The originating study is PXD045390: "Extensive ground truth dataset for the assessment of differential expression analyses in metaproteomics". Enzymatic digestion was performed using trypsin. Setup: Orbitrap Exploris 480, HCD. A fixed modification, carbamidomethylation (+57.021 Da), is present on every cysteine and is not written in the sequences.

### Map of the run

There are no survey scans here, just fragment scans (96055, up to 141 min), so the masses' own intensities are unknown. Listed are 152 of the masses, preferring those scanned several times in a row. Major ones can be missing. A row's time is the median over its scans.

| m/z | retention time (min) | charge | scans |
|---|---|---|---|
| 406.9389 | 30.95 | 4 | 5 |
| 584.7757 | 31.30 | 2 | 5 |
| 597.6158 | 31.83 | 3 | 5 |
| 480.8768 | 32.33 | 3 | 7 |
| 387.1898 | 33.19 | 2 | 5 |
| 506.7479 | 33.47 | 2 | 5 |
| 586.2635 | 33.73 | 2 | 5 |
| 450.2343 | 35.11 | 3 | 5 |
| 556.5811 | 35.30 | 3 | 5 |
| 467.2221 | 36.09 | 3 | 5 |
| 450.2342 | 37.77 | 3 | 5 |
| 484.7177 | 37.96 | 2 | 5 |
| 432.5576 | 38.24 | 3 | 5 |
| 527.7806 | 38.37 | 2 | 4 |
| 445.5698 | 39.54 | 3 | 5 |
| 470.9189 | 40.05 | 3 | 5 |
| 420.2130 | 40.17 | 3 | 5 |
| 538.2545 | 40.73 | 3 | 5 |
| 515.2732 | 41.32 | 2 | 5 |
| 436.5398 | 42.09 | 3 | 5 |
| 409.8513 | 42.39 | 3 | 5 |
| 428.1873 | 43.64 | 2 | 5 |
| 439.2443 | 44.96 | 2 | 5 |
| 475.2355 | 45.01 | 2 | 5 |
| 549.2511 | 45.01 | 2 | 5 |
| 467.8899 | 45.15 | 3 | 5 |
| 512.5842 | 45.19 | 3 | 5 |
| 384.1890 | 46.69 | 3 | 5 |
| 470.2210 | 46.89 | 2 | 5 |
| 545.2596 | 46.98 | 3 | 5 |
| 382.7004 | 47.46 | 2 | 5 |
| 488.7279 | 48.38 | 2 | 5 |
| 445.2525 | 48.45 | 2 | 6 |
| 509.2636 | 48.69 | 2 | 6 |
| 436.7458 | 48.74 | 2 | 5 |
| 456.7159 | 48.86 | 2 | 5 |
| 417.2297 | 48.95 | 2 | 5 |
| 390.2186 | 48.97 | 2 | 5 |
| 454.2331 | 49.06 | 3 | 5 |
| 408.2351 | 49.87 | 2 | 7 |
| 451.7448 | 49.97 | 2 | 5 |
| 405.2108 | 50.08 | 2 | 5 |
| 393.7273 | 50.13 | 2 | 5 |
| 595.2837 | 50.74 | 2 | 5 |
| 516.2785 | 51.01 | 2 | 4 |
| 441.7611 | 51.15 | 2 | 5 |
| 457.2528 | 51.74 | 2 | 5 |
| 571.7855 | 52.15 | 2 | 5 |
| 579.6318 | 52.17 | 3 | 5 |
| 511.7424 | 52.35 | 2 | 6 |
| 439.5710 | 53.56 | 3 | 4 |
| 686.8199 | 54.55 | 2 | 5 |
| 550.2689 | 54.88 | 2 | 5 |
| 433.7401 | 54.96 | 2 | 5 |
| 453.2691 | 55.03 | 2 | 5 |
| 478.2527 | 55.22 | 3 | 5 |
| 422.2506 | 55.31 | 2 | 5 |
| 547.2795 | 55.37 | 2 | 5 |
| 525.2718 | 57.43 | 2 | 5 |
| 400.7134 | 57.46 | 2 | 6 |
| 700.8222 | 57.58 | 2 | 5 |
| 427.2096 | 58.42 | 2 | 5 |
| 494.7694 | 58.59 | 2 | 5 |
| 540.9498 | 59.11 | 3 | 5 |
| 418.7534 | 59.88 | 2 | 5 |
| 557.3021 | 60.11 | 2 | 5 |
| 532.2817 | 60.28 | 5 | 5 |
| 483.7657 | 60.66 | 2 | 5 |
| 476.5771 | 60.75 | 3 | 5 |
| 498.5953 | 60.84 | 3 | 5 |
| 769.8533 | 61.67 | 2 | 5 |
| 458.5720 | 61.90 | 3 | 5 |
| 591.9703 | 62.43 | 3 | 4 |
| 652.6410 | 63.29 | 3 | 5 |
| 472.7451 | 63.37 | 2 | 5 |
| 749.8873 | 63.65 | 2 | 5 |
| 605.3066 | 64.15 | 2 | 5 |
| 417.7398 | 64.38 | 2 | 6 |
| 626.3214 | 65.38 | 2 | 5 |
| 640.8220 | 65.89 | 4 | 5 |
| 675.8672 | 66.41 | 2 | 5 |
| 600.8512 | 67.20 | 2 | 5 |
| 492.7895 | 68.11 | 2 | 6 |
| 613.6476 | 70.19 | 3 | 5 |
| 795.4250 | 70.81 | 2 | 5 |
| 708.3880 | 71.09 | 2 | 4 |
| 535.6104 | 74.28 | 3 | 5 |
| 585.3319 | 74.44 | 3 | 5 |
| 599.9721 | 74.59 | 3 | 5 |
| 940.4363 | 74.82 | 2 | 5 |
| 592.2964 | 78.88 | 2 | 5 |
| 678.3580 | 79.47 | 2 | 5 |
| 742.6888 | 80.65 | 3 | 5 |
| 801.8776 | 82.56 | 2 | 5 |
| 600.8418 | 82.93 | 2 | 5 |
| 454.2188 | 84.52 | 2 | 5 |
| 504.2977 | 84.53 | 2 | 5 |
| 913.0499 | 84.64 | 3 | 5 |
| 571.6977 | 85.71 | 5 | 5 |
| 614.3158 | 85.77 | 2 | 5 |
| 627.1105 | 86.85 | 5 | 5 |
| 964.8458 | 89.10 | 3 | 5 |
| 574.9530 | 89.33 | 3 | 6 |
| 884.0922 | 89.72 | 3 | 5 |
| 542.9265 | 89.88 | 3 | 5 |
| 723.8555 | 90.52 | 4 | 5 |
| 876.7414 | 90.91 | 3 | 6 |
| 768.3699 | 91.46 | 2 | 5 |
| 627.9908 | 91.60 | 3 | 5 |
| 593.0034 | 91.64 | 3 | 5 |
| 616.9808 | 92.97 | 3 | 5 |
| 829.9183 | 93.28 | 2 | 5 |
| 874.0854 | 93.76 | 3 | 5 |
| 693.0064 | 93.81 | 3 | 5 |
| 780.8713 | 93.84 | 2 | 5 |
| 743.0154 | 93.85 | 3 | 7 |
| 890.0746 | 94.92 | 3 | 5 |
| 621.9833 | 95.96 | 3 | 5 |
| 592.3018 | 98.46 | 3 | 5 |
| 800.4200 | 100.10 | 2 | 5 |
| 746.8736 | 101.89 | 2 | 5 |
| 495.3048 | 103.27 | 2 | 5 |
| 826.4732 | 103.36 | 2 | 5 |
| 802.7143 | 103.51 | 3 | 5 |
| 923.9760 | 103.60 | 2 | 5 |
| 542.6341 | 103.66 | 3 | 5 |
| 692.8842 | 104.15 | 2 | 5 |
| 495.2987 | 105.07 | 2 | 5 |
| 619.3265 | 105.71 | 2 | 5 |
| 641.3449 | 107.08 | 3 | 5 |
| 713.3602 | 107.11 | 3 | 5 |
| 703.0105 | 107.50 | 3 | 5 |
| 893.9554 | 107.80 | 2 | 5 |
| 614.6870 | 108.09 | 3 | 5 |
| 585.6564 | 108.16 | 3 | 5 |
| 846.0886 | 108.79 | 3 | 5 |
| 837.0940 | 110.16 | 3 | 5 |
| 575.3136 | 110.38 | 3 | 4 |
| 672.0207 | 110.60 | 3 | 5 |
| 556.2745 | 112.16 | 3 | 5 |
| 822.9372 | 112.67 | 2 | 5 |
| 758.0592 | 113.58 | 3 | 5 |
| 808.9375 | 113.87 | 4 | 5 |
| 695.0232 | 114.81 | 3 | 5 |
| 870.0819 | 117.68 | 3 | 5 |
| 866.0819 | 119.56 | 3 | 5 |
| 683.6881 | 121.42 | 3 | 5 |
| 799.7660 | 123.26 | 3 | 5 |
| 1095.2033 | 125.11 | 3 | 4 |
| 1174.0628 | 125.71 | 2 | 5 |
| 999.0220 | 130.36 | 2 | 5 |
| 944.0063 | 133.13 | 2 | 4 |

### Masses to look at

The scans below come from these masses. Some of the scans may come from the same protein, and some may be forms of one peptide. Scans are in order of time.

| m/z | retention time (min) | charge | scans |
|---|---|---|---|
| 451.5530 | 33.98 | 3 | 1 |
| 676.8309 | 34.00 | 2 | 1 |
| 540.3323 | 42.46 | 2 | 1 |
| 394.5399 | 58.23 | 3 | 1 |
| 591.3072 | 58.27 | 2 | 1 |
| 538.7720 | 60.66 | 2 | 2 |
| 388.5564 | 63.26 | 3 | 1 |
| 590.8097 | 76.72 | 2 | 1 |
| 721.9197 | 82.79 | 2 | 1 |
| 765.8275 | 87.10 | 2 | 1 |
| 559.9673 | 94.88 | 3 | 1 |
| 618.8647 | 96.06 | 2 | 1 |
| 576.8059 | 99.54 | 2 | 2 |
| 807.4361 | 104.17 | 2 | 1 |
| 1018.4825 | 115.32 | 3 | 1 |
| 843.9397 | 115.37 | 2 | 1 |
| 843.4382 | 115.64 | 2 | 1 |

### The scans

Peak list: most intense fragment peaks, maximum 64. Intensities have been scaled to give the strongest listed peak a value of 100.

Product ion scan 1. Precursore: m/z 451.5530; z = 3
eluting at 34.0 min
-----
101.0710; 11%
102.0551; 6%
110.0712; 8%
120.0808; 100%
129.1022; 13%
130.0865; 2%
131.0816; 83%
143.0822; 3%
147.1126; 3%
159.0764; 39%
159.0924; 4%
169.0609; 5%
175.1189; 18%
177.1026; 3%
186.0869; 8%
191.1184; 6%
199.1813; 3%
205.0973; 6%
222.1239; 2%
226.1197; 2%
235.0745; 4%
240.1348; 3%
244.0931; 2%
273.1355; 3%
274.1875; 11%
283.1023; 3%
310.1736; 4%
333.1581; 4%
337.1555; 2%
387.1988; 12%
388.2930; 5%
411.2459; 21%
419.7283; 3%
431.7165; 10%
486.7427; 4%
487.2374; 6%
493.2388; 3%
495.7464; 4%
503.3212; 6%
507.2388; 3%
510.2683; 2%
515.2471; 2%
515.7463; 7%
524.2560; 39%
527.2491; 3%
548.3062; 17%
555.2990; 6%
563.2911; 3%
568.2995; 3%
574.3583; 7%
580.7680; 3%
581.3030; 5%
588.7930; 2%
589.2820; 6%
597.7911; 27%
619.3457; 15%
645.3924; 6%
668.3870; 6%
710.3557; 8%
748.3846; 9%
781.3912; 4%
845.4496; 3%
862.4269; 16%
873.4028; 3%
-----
Peak annotations: y1 (175.1189), y2 (274.1875), y3 (411.2459), y4 (548.3062), y5 (619.3457), y5^2 (310.1736), y6 (748.3846), y7 (862.4269), y7^2 (431.7165), y8^2 (495.7464), y9^2 (524.2560), y10^2 (597.7911), b2 (159.0764), y8-H2O^2 (486.7427), y8-NH3^2 (487.2374), y9-H2O^2 (515.2471), y9-NH3^2 (515.7463), y10-NH3^2 (589.2820), b11-H2O^2 (580.7680), a2 (131.0816), int(FG-CO) (177.1026), int(GQ) (186.0869), int(FG) (205.0973), int(NE) (244.0931), int(FGQ) (333.1581), Q immonium (101.0710), E immonium (102.0551), H immonium (110.0712), F immonium (120.0808)
Sequences that fit:
1. SAFGQNEAHHVR (confident)
From: Glycerol-3-phosphate dehydrogenase (glyD, Q1M8P2, Rhizobium johnstonii)

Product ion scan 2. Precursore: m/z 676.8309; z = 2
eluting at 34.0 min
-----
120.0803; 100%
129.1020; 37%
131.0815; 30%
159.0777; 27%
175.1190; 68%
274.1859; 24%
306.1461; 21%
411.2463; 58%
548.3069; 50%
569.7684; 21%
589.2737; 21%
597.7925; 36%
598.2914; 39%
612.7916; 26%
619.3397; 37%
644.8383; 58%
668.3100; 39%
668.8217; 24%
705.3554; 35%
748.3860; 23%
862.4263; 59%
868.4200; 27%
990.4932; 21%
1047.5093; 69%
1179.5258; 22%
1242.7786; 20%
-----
Same neutral mass as scan 1, in a different charge state and at about the same time. Shared peaks include scan 1's y1, y2, y3, y4, y5, y6, y7 and y10^2.
Peak annotations: y1 (175.1190), y2 (274.1859), y3 (411.2463), y4 (548.3069), y5 (619.3397), y6 (748.3860), y7 (862.4263), y8 (990.4932), y9 (1047.5093), y10^2 (597.7925), b2 (159.0777), b3 (306.1461), y10-NH3^2 (589.2737), a2 (131.0815), parent-NH3^2 (668.3100), F immonium (120.0803), y10^2 iso1 (598.2914)
Sequences that fit:
1. SAFGQNEAHHVR (probable)
From: Glycerol-3-phosphate dehydrogenase (glyD, Q1M8P2, Rhizobium johnstonii)

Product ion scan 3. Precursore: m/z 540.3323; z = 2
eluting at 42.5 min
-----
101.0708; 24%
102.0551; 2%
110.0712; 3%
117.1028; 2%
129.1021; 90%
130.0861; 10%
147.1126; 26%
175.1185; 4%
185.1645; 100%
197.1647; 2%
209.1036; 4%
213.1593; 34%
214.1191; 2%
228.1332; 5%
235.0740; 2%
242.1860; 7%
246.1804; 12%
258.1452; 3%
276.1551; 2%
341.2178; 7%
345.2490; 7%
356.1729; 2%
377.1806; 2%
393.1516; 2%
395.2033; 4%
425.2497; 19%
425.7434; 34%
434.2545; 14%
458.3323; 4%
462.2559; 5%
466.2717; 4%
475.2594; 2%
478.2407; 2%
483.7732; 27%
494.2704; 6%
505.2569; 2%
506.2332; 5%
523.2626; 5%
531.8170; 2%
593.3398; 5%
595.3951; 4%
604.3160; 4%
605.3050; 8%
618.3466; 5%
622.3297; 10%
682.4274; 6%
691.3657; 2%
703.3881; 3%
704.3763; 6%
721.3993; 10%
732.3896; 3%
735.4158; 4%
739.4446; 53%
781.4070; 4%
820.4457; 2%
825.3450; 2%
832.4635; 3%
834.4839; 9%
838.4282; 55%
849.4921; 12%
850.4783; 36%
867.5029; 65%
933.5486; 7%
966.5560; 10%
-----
Peak annotations: y1 (147.1126), y2 (246.1804), y3 (345.2490), y4 (458.3323), y5 (595.3951), y6 (682.4274), y7 (739.4446), y8 (867.5029), y8^2 (434.2545), b2 (213.1593), b3 (341.2178), b6 (622.3297), b7 (735.4158), b8 (834.4839), b9 (933.5486), y1-H2O (129.1021), y1-NH3 (130.0861), y8-H2O (849.4921), y8-NH3 (850.4783), y8-H2O^2 (425.2497), y8-NH3^2 (425.7434), b6-H2O (604.3160), b6-NH3 (605.3050), a2 (185.1645), parent-NH3^2 (531.8170), int(VQ) (228.1332), int(GSHI) (395.2033), Q immonium (101.0708), H immonium (110.0712)
Sequences that fit:
1. LVQGSHIVVK (confident)
From: Glycerol-3-phosphate dehydrogenase (glyD, Q1M8P2, Rhizobium johnstonii)
Likely interfering peptide: IKGYGVSVEK [z=2] - b2 (242.1860), y2 (276.1551), y4 (462.2559), y6 (618.3466), y7 (781.4070), y8 (838.4282)

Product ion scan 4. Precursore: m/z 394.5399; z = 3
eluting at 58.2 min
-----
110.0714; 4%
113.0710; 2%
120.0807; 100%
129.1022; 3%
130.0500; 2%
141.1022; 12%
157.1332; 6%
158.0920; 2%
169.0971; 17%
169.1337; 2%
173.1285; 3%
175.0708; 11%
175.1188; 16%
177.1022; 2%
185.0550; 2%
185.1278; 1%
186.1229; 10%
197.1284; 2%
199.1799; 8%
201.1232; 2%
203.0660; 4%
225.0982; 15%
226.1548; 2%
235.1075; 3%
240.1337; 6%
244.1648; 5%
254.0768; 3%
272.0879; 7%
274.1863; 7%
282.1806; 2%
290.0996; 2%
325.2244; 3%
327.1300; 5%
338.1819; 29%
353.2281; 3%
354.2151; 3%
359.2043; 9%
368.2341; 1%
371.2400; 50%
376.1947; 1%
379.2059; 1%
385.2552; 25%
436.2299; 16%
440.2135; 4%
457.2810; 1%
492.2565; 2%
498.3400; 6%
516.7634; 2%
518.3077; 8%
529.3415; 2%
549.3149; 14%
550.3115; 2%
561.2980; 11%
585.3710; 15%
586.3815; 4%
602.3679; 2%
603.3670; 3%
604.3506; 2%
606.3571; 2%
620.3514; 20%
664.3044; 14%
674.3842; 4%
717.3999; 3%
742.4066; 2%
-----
Peak annotations: y1 (175.1188), y2 (274.1863), y3 (371.2400), y3^2 (186.1229), y4 (518.3077), b2 (225.0982), b3 (338.1819), b5 (492.2565), b7 (664.3044), y1-NH3 (158.0920), y3-H2O (353.2281), y3-NH3 (354.2151), int(PV-CO) (169.1337), int(PV) (197.1284), int(PGGD) (327.1300), H immonium (110.0714), F immonium (120.0807)
Sequences that fit:
1. SHLPGGDFPVR (confident)
From: Glycerol-3-phosphate dehydrogenase (glyD, Q1M8P2, Rhizobium johnstonii)
Likely interfering peptide: APAIGFGR [z=2] - b2 (169.0971), b3 (240.1337), y3 (379.2059), y4 (436.2299), y5 (549.3149), y6 (620.3514), y7 (717.3999)

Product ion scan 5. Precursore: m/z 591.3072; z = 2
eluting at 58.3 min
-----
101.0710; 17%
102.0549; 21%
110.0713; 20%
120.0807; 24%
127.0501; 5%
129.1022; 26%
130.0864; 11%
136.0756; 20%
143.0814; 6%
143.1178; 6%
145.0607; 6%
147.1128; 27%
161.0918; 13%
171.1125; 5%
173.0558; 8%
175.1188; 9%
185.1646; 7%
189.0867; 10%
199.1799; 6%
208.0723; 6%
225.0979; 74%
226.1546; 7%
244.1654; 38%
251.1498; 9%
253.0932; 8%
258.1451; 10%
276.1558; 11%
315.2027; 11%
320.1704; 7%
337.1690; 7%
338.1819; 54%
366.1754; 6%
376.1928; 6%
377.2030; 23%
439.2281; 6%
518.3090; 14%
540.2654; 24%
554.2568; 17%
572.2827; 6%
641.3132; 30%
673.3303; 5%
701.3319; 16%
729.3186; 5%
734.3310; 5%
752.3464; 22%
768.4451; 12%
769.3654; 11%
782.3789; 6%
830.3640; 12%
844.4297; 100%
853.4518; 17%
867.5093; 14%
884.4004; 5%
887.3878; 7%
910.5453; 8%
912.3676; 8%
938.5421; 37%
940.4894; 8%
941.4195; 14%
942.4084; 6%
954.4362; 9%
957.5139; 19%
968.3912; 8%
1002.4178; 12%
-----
Same neutral mass as scan 4, at another charge and at about the same time. The peaks in common include that scan's b2, b3, y1 and y4.
Peak annotations: y1 (175.1188), y4 (518.3090), y8 (844.4297), y9 (957.5139), b2 (225.0979), b3 (338.1819), y6-NH3 (673.3303), y6-NH3^2 (337.1690), y9-NH3 (940.4894), b3-H2O (320.1704), H immonium (110.0713), F immonium (120.0807)
Sequences that fit:
1. SHLPGGDFPVR (probable)
From: Glycerol-3-phosphate dehydrogenase (glyD, Q1M8P2, Rhizobium johnstonii)
Likely interfering peptide: TSLHDFEGDQTYTEK [z=3] - y1 (147.1128), b2 (189.0867), y2 (276.1558), y3 (377.2030), b4 (439.2281), y4 (540.2654), b5 (554.2568), y5 (641.3132), b7 (830.3640), y7 (884.4004), b8 (887.3878), y8 (941.4195), b9 (1002.4178)

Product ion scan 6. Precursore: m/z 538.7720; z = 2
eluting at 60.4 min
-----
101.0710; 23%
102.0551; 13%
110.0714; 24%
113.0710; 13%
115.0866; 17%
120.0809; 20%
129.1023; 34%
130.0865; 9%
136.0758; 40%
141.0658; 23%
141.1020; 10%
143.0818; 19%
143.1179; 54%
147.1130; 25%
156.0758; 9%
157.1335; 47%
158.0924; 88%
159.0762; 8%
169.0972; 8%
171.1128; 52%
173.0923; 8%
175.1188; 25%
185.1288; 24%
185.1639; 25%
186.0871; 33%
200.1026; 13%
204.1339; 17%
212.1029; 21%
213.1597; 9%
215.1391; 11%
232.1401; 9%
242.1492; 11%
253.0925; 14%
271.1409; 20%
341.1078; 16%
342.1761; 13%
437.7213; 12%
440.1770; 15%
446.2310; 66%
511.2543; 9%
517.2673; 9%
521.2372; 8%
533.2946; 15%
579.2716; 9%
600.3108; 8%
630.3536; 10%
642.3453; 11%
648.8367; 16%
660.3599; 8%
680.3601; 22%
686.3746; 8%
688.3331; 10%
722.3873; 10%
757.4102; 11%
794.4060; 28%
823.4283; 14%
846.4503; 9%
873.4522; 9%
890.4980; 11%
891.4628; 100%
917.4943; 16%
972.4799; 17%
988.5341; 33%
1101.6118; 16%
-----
Peak annotations: y1 (147.1130), y2 (204.1339), y5 (533.2946), y6 (680.3601), y7 (794.4060), y8 (891.4628), y8^2 (446.2310), b2 (186.0871), y1-H2O (129.1023), y1-NH3 (130.0865), y8-H2O (873.4522), y8-NH3^2 (437.7213), a2 (158.0924), int(PNFSLE) (688.3331), E immonium (102.0551), F immonium (120.0809)
Sequences that fit:
1. NAPNFSLEGK (confident)
From: 3-oxoacyl-[acyl-carrier-protein] reductase (RL2302, Q1MGX3, Rhizobium johnstonii)

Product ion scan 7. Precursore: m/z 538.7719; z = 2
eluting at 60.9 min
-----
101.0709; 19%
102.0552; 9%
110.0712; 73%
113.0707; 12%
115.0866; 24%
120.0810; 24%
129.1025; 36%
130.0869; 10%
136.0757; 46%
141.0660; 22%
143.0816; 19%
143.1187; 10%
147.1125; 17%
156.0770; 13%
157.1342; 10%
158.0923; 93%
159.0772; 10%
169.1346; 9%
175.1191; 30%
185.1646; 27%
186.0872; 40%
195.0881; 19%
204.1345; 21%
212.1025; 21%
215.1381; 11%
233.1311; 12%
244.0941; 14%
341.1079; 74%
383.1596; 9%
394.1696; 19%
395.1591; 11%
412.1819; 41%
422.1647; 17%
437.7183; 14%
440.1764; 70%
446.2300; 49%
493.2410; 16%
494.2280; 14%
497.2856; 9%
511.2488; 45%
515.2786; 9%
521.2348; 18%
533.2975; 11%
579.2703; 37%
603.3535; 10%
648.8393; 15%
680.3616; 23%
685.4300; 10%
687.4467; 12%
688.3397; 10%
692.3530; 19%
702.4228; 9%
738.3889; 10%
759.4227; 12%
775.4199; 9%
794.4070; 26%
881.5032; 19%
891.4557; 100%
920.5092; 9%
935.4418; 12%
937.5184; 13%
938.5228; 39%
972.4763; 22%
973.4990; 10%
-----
The same precursor as scan 6 and at about the same time. The peaks in common include that scan's b2, y1, y2, y5, y6, y7, y8 and y8^2.
Peak annotations: y1 (147.1125), y2 (204.1345), y5 (533.2975), y6 (680.3616), y7 (794.4070), y8 (891.4557), y8^2 (446.2300), b2 (186.0872), y1-H2O (129.1025), y1-NH3 (130.0869), y5-H2O (515.2786), y8-NH3^2 (437.7183), a2 (158.0923), E immonium (102.0552), F immonium (120.0810)
Sequences that fit:
1. NAPNFSLEGK (confident)
From: 3-oxoacyl-[acyl-carrier-protein] reductase (RL2302, Q1MGX3, Rhizobium johnstonii)

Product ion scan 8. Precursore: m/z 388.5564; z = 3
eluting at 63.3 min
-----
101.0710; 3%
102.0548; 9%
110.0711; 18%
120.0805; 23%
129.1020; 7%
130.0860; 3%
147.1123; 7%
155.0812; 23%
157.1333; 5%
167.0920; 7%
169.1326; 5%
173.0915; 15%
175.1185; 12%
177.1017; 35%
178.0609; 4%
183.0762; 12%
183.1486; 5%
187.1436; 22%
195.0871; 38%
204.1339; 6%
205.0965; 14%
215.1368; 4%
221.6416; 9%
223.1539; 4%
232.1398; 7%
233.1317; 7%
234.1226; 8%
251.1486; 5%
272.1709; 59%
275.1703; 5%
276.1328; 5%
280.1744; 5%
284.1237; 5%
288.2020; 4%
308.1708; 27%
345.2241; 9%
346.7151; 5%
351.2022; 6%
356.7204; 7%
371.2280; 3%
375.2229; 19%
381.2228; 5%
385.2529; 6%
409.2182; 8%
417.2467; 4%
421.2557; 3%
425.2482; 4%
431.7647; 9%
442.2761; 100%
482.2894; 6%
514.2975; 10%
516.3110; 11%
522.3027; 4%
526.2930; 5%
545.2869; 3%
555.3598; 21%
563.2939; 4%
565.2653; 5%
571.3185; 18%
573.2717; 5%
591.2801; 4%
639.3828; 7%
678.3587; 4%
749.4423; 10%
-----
Peak annotations: y1 (175.1185), y2 (232.1398), y3 (345.2241), y4 (442.2761), y4^2 (221.6416), y5 (555.3598), y6^2 (346.7151), y7 (749.4423), y7^2 (375.2229), y8^2 (431.7647), y9^2 (482.2894), y4-NH3 (425.2482), b2-H2O (183.0762), b3-H2O (284.1237), a1 (102.0548), a2 (173.0915), int(LGH) (308.1708), int(TLGH) (409.2182), int(LGHI) (421.2557), H immonium (110.0711)
Sequences that fit:
1. EATLGHIPLGR (confident)
From: 3-oxoacyl-[acyl-carrier-protein] reductase (RL2302, Q1MGX3, Rhizobium johnstonii)

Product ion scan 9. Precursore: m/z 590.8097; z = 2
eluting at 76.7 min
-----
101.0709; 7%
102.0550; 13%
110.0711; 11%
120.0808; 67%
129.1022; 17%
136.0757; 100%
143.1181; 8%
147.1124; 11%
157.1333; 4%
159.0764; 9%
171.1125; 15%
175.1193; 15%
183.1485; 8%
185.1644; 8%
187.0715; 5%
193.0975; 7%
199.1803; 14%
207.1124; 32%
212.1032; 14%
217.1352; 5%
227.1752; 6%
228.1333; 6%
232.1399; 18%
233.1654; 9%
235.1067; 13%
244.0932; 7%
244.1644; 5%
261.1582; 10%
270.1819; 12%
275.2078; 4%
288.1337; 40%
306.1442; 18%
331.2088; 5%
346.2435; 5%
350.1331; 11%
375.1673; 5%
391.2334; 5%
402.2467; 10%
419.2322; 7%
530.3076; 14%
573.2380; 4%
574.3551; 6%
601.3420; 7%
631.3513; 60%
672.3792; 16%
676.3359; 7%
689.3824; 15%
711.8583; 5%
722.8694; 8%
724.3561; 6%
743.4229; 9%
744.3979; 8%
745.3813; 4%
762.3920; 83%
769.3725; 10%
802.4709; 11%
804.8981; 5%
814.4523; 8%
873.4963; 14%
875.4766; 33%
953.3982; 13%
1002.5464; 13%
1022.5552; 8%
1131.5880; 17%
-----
Peak annotations: y1 (175.1193), y2 (232.1399), y3 (331.2088), y4 (402.2467), y5 (530.3076), y6 (631.3513), y7 (762.3920), y8 (875.4766), y9 (1022.5552), b2 (159.0764), b3 (306.1442), b4 (419.2322), b3-H2O (288.1337), a4 (391.2334), int(AV-CO) (143.1181), int(AV) (171.1125), int(AVG) (228.1333), int(FL-CO) (233.1654), int(FL) (261.1582), Q immonium (101.0709), F immonium (120.0808)
Sequences that fit:
1. GTFLMTQAVGR (confident)
From: 3-oxoacyl-[acyl-carrier-protein] reductase (RL2302, Q1MGX3, Rhizobium johnstonii)
Likely interfering peptide: YADAGYEEALDEVAKK [z=3] - y1 (147.1124), b2 (235.1067), y2 (275.2078), y3 (346.2435), b3 (350.1331), y5 (574.3551), y6 (689.3824), y7 (802.4709), y9 (1002.5464), y10 (1131.5880)

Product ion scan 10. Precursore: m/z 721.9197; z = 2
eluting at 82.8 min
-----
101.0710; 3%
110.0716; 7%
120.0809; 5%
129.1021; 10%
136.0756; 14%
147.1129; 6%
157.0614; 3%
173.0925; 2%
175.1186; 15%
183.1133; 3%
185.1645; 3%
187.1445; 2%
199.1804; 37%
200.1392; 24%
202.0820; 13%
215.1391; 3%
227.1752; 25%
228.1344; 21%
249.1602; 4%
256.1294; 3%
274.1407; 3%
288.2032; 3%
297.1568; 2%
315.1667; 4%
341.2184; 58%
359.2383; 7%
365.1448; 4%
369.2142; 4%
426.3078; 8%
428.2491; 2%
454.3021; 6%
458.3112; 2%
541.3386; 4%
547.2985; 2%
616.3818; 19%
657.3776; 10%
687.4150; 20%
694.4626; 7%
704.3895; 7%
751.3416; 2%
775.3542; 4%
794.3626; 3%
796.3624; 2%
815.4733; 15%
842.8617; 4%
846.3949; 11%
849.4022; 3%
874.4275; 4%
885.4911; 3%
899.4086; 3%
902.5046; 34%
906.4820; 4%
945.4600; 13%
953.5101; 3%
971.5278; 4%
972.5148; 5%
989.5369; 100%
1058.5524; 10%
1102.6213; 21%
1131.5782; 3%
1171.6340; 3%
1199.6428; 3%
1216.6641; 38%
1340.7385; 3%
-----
Peak annotations: y1 (175.1186), y2 (288.2032), y3 (359.2383), y4 (458.3112), y6 (616.3818), y7 (687.4150), y8 (815.4733), y9 (902.5046), y10 (989.5369), y11 (1102.6213), y12 (1216.6641), b2 (227.1752), b3 (341.2184), b4 (454.3021), b5 (541.3386), y10-H2O (971.5278), y10-NH3 (972.5148), y12-NH3 (1199.6428), a2 (199.1804), a4 (426.3078), int(IN-CO) (200.1392), int(IN) (228.1344), int(NIS-H2O) (297.1568), int(NIS) (315.1667), int(INIS) (428.2491), Q immonium (101.0710)
Sequences that fit:
1. IINISSQAGTVALR (confident)
From: 3-oxoacyl-[acyl-carrier-protein] reductase (RL2302, Q1MGX3, Rhizobium johnstonii)
Likely interfering peptide: TATILVADDDAAIR [z=2] - b2 (173.0925), b3 (274.1407), y7 (775.3542), y8 (846.3949), y9 (945.4600), y10 (1058.5524), y11 (1171.6340)

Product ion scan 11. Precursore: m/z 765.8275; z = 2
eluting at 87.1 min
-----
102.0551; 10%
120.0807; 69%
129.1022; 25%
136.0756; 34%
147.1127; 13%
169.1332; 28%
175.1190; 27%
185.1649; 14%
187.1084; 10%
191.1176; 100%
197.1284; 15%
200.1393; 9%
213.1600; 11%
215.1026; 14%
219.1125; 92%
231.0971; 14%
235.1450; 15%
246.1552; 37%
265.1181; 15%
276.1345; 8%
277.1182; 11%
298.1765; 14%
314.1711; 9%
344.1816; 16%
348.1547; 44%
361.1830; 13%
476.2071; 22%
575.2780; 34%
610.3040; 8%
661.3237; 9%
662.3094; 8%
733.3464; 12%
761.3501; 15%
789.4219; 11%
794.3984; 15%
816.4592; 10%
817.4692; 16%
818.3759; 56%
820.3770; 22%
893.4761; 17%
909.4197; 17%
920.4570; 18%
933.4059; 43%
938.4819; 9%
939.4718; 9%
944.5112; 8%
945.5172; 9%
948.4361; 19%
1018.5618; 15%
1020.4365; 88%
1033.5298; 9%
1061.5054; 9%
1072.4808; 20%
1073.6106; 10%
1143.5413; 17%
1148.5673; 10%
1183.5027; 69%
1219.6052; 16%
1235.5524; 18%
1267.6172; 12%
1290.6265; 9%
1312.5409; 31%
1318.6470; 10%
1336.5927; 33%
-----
Peak annotations: y1 (175.1190), y2 (246.1552), y3 (361.1830), y4 (476.2071), y5 (575.2780), y6 (761.3501), y7 (818.3759), y8 (933.4059), y9 (1020.4365), y10 (1183.5027), y11 (1312.5409), b2 (219.1125), b3 (348.1547), a2 (191.1176), int(VD-CO) (187.1084), int(VD) (215.1026), int(FE) (277.1182), E immonium (102.0551), F immonium (120.0807), Y immonium (136.0756)
Sequences that fit:
1. AFEYSDGWVDDAR (confident)
From: Glycerol-3-phosphate dehydrogenase (glyD, Q1M8P2, Rhizobium johnstonii)

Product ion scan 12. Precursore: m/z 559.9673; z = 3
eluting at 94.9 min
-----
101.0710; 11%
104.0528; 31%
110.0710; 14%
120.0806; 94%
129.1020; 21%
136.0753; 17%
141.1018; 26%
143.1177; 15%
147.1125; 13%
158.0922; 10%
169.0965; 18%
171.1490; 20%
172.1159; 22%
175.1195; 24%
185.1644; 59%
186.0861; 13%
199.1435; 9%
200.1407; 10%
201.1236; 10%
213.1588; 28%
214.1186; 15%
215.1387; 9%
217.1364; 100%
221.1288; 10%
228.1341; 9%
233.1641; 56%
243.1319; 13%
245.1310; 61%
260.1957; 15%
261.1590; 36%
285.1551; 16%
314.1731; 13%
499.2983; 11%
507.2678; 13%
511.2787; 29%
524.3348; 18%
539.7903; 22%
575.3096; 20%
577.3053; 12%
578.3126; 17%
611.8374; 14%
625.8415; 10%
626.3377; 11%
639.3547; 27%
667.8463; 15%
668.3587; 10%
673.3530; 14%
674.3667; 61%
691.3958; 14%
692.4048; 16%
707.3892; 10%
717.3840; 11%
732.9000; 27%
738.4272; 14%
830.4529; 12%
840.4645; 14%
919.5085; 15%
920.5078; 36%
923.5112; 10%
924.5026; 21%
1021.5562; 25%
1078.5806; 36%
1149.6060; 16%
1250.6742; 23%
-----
Peak annotations: y1 (175.1195), y4 (524.3348), y5 (639.3547), y6 (738.4272), y7 (924.5026), y8 (1021.5562), y8^2 (511.2787), y9 (1078.5806), y9^2 (539.7903), y10 (1149.6060), y10^2 (575.3096), y12^2 (667.8463), y13^2 (717.3840), b2 (245.1310), y1-NH3 (158.0922), a2 (217.1364), int(VNA) (285.1551), M immonium (104.0528), H immonium (110.0710)
Sequences that fit:
1. MLVNAAGPWVDHVIR (confident)
From: Glycerol-3-phosphate dehydrogenase (glyD, Q1M8P2, Rhizobium johnstonii)

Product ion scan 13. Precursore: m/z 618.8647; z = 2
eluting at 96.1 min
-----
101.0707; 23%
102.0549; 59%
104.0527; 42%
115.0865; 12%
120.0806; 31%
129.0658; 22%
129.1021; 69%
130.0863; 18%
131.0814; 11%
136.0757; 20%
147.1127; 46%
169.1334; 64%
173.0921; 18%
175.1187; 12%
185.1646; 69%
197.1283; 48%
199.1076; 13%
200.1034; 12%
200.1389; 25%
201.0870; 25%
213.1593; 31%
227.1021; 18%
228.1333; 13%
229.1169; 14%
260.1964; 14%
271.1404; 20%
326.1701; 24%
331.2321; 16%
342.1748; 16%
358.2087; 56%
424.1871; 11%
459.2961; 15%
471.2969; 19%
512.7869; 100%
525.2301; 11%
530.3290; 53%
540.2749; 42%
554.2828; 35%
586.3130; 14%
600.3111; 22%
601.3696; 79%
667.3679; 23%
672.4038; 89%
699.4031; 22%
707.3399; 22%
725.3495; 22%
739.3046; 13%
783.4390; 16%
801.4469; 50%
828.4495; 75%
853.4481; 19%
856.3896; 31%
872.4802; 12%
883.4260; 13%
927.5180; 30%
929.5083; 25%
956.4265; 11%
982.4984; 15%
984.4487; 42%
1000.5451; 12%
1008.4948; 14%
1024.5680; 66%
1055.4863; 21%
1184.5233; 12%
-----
Peak annotations: y1 (147.1127), y3 (358.2087), y4 (471.2969), y5 (586.3130), y6 (699.4031), y7 (828.4495), y8 (927.5180), y9 (1024.5680), y9^2 (512.7869), b2 (213.1593), y1-H2O (129.1021), y1-NH3 (130.0863), a2 (185.1646), int(PVE) (326.1701), int(PVELD) (554.2828), int(PVELDI) (667.3679), E immonium (102.0549)
Sequences that fit:
1. VLPVELDIPNK (confident)
From: 3-oxoacyl-[acyl-carrier-protein] reductase (RL2302, Q1MGX3, Rhizobium johnstonii)
Likely interfering peptide: VPYYTTMAGAEAAAQAIK [z=3] - b2 (197.1283), y2 (260.1964), y3 (331.2321), y4 (459.2961), y5 (530.3290), y6 (601.3696), y7 (672.4038), b6 (725.3495), y8 (801.4469), b7 (856.3896), y9 (872.4802), y10 (929.5083), b9 (984.4487), y11 (1000.5451), b10 (1055.4863), b11 (1184.5233)

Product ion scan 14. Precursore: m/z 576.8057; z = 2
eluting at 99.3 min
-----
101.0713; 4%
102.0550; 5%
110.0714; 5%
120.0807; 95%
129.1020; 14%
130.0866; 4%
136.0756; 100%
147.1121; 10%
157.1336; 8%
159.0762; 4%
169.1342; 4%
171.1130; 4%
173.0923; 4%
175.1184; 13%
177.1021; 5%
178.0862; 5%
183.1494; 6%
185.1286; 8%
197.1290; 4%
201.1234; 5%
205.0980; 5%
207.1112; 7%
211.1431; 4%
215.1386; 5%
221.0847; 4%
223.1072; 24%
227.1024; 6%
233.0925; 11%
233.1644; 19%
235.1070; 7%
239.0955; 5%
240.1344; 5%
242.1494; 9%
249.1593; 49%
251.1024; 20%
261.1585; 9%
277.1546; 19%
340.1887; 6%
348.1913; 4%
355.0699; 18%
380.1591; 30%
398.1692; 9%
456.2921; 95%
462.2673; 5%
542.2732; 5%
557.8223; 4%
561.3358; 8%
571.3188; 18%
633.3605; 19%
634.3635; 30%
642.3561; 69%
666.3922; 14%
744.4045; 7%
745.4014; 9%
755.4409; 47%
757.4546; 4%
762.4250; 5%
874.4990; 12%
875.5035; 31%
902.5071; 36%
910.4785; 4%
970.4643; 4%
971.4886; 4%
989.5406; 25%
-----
Peak annotations: y1 (175.1184), y4 (456.2921), y5 (571.3188), y6 (642.3561), y7 (755.4409), y8 (902.5071), y9 (989.5406), b2 (251.1024), b3 (398.1692), y5-H2O^2 (277.1546), b2-H2O (233.0925), b3-H2O (380.1591), a2 (223.1072), int(LA-CO) (157.1336), int(PL-CO) (183.1494), int(LA) (185.1286), int(SF-CO) (207.1112), int(PL) (211.1431), int(FL-CO) (233.1644), int(SF) (235.1070), int(FL) (261.1585), int(SFL) (348.1913), F immonium (120.0807), Y immonium (136.0756)
Sequences that fit:
1. YSFLADPLAR (confident)
From: Glycerol-3-phosphate dehydrogenase (glyD, Q1M8P2, Rhizobium johnstonii)

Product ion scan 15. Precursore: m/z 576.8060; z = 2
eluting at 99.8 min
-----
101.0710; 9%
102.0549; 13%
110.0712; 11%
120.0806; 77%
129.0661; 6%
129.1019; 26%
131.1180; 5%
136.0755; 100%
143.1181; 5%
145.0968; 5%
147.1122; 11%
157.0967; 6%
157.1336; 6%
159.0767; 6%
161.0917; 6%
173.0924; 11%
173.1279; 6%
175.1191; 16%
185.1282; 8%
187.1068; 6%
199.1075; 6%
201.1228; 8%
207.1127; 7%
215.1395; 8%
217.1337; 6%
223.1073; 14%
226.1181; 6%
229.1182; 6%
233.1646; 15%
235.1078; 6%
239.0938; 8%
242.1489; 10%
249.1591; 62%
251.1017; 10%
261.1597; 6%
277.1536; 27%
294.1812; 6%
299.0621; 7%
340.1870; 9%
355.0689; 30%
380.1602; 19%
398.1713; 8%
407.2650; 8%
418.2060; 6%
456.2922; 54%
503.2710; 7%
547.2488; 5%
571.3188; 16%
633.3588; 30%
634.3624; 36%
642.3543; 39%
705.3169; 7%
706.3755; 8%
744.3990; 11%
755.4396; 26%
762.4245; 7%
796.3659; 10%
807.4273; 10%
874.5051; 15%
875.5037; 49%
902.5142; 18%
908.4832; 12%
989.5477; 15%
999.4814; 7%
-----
Same precursor as scan 14 and at about the same time. Shared peaks include that scan's b3, y1, y4, y5, y6, y7, y8 and y9.
Peak annotations: y1 (175.1191), y4 (456.2922), y5 (571.3188), y6 (642.3543), y7 (755.4396), y8 (902.5142), y9 (989.5477), b2 (251.1017), b3 (398.1713), y5-H2O^2 (277.1536), b3-H2O (380.1602), a2 (223.1073), int(LA-CO) (157.1336), int(LA) (185.1282), int(SF-CO) (207.1127), int(FL-CO) (233.1646), int(SF) (235.1078), int(FL) (261.1597), F immonium (120.0806), Y immonium (136.0755)
Sequences that fit:
1. YSFLADPLAR (confident)
From: Glycerol-3-phosphate dehydrogenase (glyD, Q1M8P2, Rhizobium johnstonii)

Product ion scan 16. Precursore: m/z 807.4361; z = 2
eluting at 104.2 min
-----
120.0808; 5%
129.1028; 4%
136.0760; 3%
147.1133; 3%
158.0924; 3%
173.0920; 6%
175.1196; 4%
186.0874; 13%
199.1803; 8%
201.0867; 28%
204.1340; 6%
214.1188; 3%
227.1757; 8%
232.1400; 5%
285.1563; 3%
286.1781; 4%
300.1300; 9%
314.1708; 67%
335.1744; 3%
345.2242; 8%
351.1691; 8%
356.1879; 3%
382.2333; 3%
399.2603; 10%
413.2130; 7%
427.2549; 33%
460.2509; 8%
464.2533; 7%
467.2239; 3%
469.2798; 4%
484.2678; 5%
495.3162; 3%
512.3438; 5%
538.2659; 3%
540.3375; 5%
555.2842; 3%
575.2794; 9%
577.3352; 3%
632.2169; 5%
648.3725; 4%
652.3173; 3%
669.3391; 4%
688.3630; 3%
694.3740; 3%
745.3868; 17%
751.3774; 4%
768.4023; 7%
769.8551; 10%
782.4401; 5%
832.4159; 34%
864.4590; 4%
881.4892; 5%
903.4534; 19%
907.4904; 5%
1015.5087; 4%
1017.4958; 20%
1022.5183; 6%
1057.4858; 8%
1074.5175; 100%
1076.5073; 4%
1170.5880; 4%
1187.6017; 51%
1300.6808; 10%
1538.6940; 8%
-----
Peak annotations: y1 (175.1196), y2 (232.1400), y3 (345.2242), y4 (460.2509), y5 (575.2794), y6 (688.3630), y7 (745.3868), y8 (832.4159), y9 (903.4534), y10 (1017.4958), y11 (1074.5175), y12 (1187.6017), y13 (1300.6808), b2 (201.0867), b3 (314.1708), b4 (427.2549), b5 (540.3375), b8 (782.4401), y1-NH3 (158.0924), y11-NH3 (1057.4858), b7-NH3 (694.3740), a2 (173.0920), a3 (286.1781), a4 (399.2603), a5 (512.3438), int(LL-CO) (199.1803), int(LL) (227.1757), int(LGN) (285.1563)
Sequences that fit:
1. AELLLGNASGIDDLGR (probable)
From: Glycerol-3-phosphate dehydrogenase (glyD, Q1M8P2, Rhizobium johnstonii)
Likely interfering peptide: NANIAAGGVLPMCQDTGTAIIM[Oxidation]GK [z=3] - y1 (147.1133), b2 (186.0874), y2 (204.1340), b3 (300.1300), y3 (351.1691), b4 (413.2130), y4 (464.2533), b6 (555.2842), y5 (577.3352), y6 (648.3725), b9 (768.4023), b10 (881.4892), y9 (907.4904), y10 (1022.5183), y14 (1538.6940)

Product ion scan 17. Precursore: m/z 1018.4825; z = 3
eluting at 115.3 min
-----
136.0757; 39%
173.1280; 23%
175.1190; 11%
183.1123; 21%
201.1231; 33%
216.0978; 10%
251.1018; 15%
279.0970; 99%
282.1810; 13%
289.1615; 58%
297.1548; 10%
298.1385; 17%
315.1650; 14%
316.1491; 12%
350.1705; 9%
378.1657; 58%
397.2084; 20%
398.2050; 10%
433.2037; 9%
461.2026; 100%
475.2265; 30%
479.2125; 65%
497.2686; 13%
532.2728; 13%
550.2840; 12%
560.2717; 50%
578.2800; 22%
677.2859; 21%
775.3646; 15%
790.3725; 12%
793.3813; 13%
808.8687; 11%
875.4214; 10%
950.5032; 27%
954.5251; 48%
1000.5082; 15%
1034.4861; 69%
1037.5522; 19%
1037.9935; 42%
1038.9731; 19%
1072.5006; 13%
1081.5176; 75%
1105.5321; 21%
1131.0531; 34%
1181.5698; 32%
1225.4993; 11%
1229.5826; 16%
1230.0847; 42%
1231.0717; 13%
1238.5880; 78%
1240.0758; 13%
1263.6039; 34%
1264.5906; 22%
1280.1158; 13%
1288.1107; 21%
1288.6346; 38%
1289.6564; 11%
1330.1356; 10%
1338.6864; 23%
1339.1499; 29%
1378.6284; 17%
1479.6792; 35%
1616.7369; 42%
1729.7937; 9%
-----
Peak annotations: y1 (175.1190), y2 (289.1615), y4 (475.2265), y6 (677.2859), y7 (790.3725), y9 (1034.4861), y10 (1105.5321), y12 (1263.6039), y13 (1378.6284), y14 (1479.6792), y15 (1616.7369), y15^2 (808.8687), y16 (1729.7937), y19^2 (1037.9935), y20^2 (1081.5176), y21^2 (1131.0531), y22^2 (1181.5698), y23^2 (1238.5880), y24^2 (1288.1107), b2 (279.0970), b3 (378.1657), b4 (479.2125), b5 (578.2800), b7 (793.3813), y20-H2O^2 (1072.5006), y23-H2O^2 (1229.5826), y23-NH3^2 (1230.0847), y25-NH3^2 (1330.1356), b4-H2O (461.2026), b5-H2O (560.2717), b7-H2O (775.3646), b8-NH3 (875.4214), a2 (251.1018), a3 (350.1705), a5 (550.2840), int(VT-CO) (173.1280), int(VT-H2O) (183.1123), int(VT) (201.1231), int(NT) (216.0978), int(TVN-H2O) (297.1548), int(DVT-H2O) (298.1385), int(TVN) (315.1650), int(DVT) (316.1491), Y immonium (136.0757)
Sequences that fit:
1. YDVTVNTVSPTFIHTDGTAPFLSDADNR (confident)
From: 3-oxoacyl-[acyl-carrier-protein] reductase (RL2302, Q1MGX3, Rhizobium johnstonii)

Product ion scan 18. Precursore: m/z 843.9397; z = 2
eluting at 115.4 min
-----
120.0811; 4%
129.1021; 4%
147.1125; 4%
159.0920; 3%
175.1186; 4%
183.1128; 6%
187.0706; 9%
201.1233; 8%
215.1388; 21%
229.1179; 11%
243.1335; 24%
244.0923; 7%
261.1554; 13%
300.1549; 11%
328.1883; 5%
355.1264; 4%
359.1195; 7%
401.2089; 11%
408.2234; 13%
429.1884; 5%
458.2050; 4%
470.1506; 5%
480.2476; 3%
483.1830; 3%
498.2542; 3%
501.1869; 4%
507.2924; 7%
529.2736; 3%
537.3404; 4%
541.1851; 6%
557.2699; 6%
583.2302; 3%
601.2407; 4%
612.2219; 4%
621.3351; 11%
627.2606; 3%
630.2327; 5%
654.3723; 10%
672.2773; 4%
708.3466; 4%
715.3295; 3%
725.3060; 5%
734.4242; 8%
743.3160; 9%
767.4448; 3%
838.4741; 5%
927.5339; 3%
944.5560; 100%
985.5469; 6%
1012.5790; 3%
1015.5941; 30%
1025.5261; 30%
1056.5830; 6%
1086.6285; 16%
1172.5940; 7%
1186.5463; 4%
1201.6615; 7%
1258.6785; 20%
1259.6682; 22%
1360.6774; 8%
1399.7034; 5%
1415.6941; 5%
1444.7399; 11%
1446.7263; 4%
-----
Peak annotations: y1 (147.1125), y3 (261.1554), y4 (408.2234), y5 (507.2924), y6 (621.3351), y7 (734.4242), y9 (944.5560), y10 (1015.5941), y11 (1086.6285), y12 (1201.6615), y13 (1258.6785), y15 (1444.7399), b2 (243.1335), b3 (300.1549), b6 (601.2407), b7 (672.2773), b8 (743.3160), y1-H2O (129.1021), y9-NH3 (927.5339), b6-H2O (583.2302), b8-H2O (725.3060), a2 (215.1388), a8 (715.3295), int(EG) (187.0706), int(GEG) (244.0923), int(GEGD) (359.1195), int(PLLNV) (537.3404), F immonium (120.0811)
Sequences that fit:
1. LEGEGDAAPLLNVFGGK (confident)
From: Glycerol-3-phosphate dehydrogenase (glyD, Q1M8P2, Rhizobium johnstonii)
Likely interfering peptide: DIVTSFPVDEALPER [z=2] - y1 (175.1186), b2 (229.1179), b3 (328.1883), y9 (1025.5261), y10 (1172.5940), y12 (1360.6774)

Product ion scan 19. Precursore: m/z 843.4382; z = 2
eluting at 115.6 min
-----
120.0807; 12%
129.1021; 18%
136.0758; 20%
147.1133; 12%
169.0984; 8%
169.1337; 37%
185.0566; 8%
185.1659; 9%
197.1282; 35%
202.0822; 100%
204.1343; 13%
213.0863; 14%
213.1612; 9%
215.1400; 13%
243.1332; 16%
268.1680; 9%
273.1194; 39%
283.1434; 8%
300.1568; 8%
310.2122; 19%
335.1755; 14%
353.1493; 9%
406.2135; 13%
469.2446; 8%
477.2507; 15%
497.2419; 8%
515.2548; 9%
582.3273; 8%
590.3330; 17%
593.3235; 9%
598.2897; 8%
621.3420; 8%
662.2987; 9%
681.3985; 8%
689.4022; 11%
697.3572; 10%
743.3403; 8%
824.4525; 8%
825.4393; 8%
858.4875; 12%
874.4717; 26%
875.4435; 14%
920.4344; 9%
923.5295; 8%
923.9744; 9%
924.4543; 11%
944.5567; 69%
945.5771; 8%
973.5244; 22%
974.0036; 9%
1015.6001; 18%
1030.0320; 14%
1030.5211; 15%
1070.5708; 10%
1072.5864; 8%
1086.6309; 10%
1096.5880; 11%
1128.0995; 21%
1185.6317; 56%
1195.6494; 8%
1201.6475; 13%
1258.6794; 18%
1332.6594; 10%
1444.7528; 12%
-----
Peak annotations: y1 (147.1133), y2 (204.1343), y6 (621.3420), y9 (944.5567), y10 (1015.6001), y11 (1086.6309), b2 (243.1332), b3 (300.1568), y1-H2O (129.1021), a2 (215.1400), F immonium (120.0807)
Sequences that fit:
1. LEGEGNAAPLLNVFGGK (probable)
From: a variant or close relative of Glycerol-3-phosphate dehydrogenase (glyD, Q1M8P2, Rhizobium johnstonii)
Likely interfering peptide: SNAPVLVDGKDVM[Oxidation]PDVNAVLAAMGK [z=3] - b2 (202.0822), b3 (273.1194), y3 (335.1755), y4 (406.2135), b5 (469.2446), y5 (477.2507), b6 (582.3273), y6 (590.3330), b7 (681.3985), y7 (689.4022), y12 (1185.6317), y13 (1332.6594)

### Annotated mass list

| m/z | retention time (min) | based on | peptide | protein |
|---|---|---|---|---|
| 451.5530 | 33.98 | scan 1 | SAFGQNEAHHVR | glyD |
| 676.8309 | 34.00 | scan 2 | SAFGQNEAHHVR | glyD |
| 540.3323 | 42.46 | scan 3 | LVQGSHIVVK | glyD |
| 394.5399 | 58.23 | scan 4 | SHLPGGDFPVR | glyD |
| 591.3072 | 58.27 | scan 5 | SHLPGGDFPVR | glyD |
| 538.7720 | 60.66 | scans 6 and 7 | NAPNFSLEGK | 3-oxoacyl-[acyl-carrier-protein] reductase (Q1MGX3) |
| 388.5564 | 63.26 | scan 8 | EATLGHIPLGR | 3-oxoacyl-[acyl-carrier-protein] reductase (Q1MGX3) |
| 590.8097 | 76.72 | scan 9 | GTFLMTQAVGR | 3-oxoacyl-[acyl-carrier-protein] reductase (Q1MGX3) |
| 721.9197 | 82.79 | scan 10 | IINISSQAGTVALR | 3-oxoacyl-[acyl-carrier-protein] reductase (Q1MGX3) |
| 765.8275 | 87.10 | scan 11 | AFEYSDGWVDDAR | glyD |
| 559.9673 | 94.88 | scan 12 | MLVNAAGPWVDHVIR | glyD |
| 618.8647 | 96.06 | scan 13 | VLPVELDIPNK | 3-oxoacyl-[acyl-carrier-protein] reductase (Q1MGX3) |
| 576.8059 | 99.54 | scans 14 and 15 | YSFLADPLAR | glyD |
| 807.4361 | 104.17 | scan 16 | AELLLGNASGIDDLGR | glyD |
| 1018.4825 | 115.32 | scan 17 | YDVTVNTVSPTFIHTDGTAPFLSDADNR | 3-oxoacyl-[acyl-carrier-protein] reductase (Q1MGX3) |
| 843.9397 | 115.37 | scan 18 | LEGEGDAAPLLNVFGGK | glyD |
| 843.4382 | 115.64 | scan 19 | LEGEGNAAPLLNVFGGK | a variant or close relative of glyD |

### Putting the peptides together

- Scans 1, 2, 3, 4, 5, 11, 12, 14, 15, 16, 18 and 19: 9 peptides of Glycerol-3-phosphate dehydrogenase (glyD, Q1M8P2, Rhizobium johnstonii) or of its close relatives.
- Scans 6, 7, 8, 9, 10, 13 and 17: 6 peptides of 3-oxoacyl-[acyl-carrier-protein] reductase (RL2302, Q1MGX3, Rhizobium johnstonii). These scans cover residues 5-14, 64-74, 124-134, 144-157 and 183-221 of its 257 residues.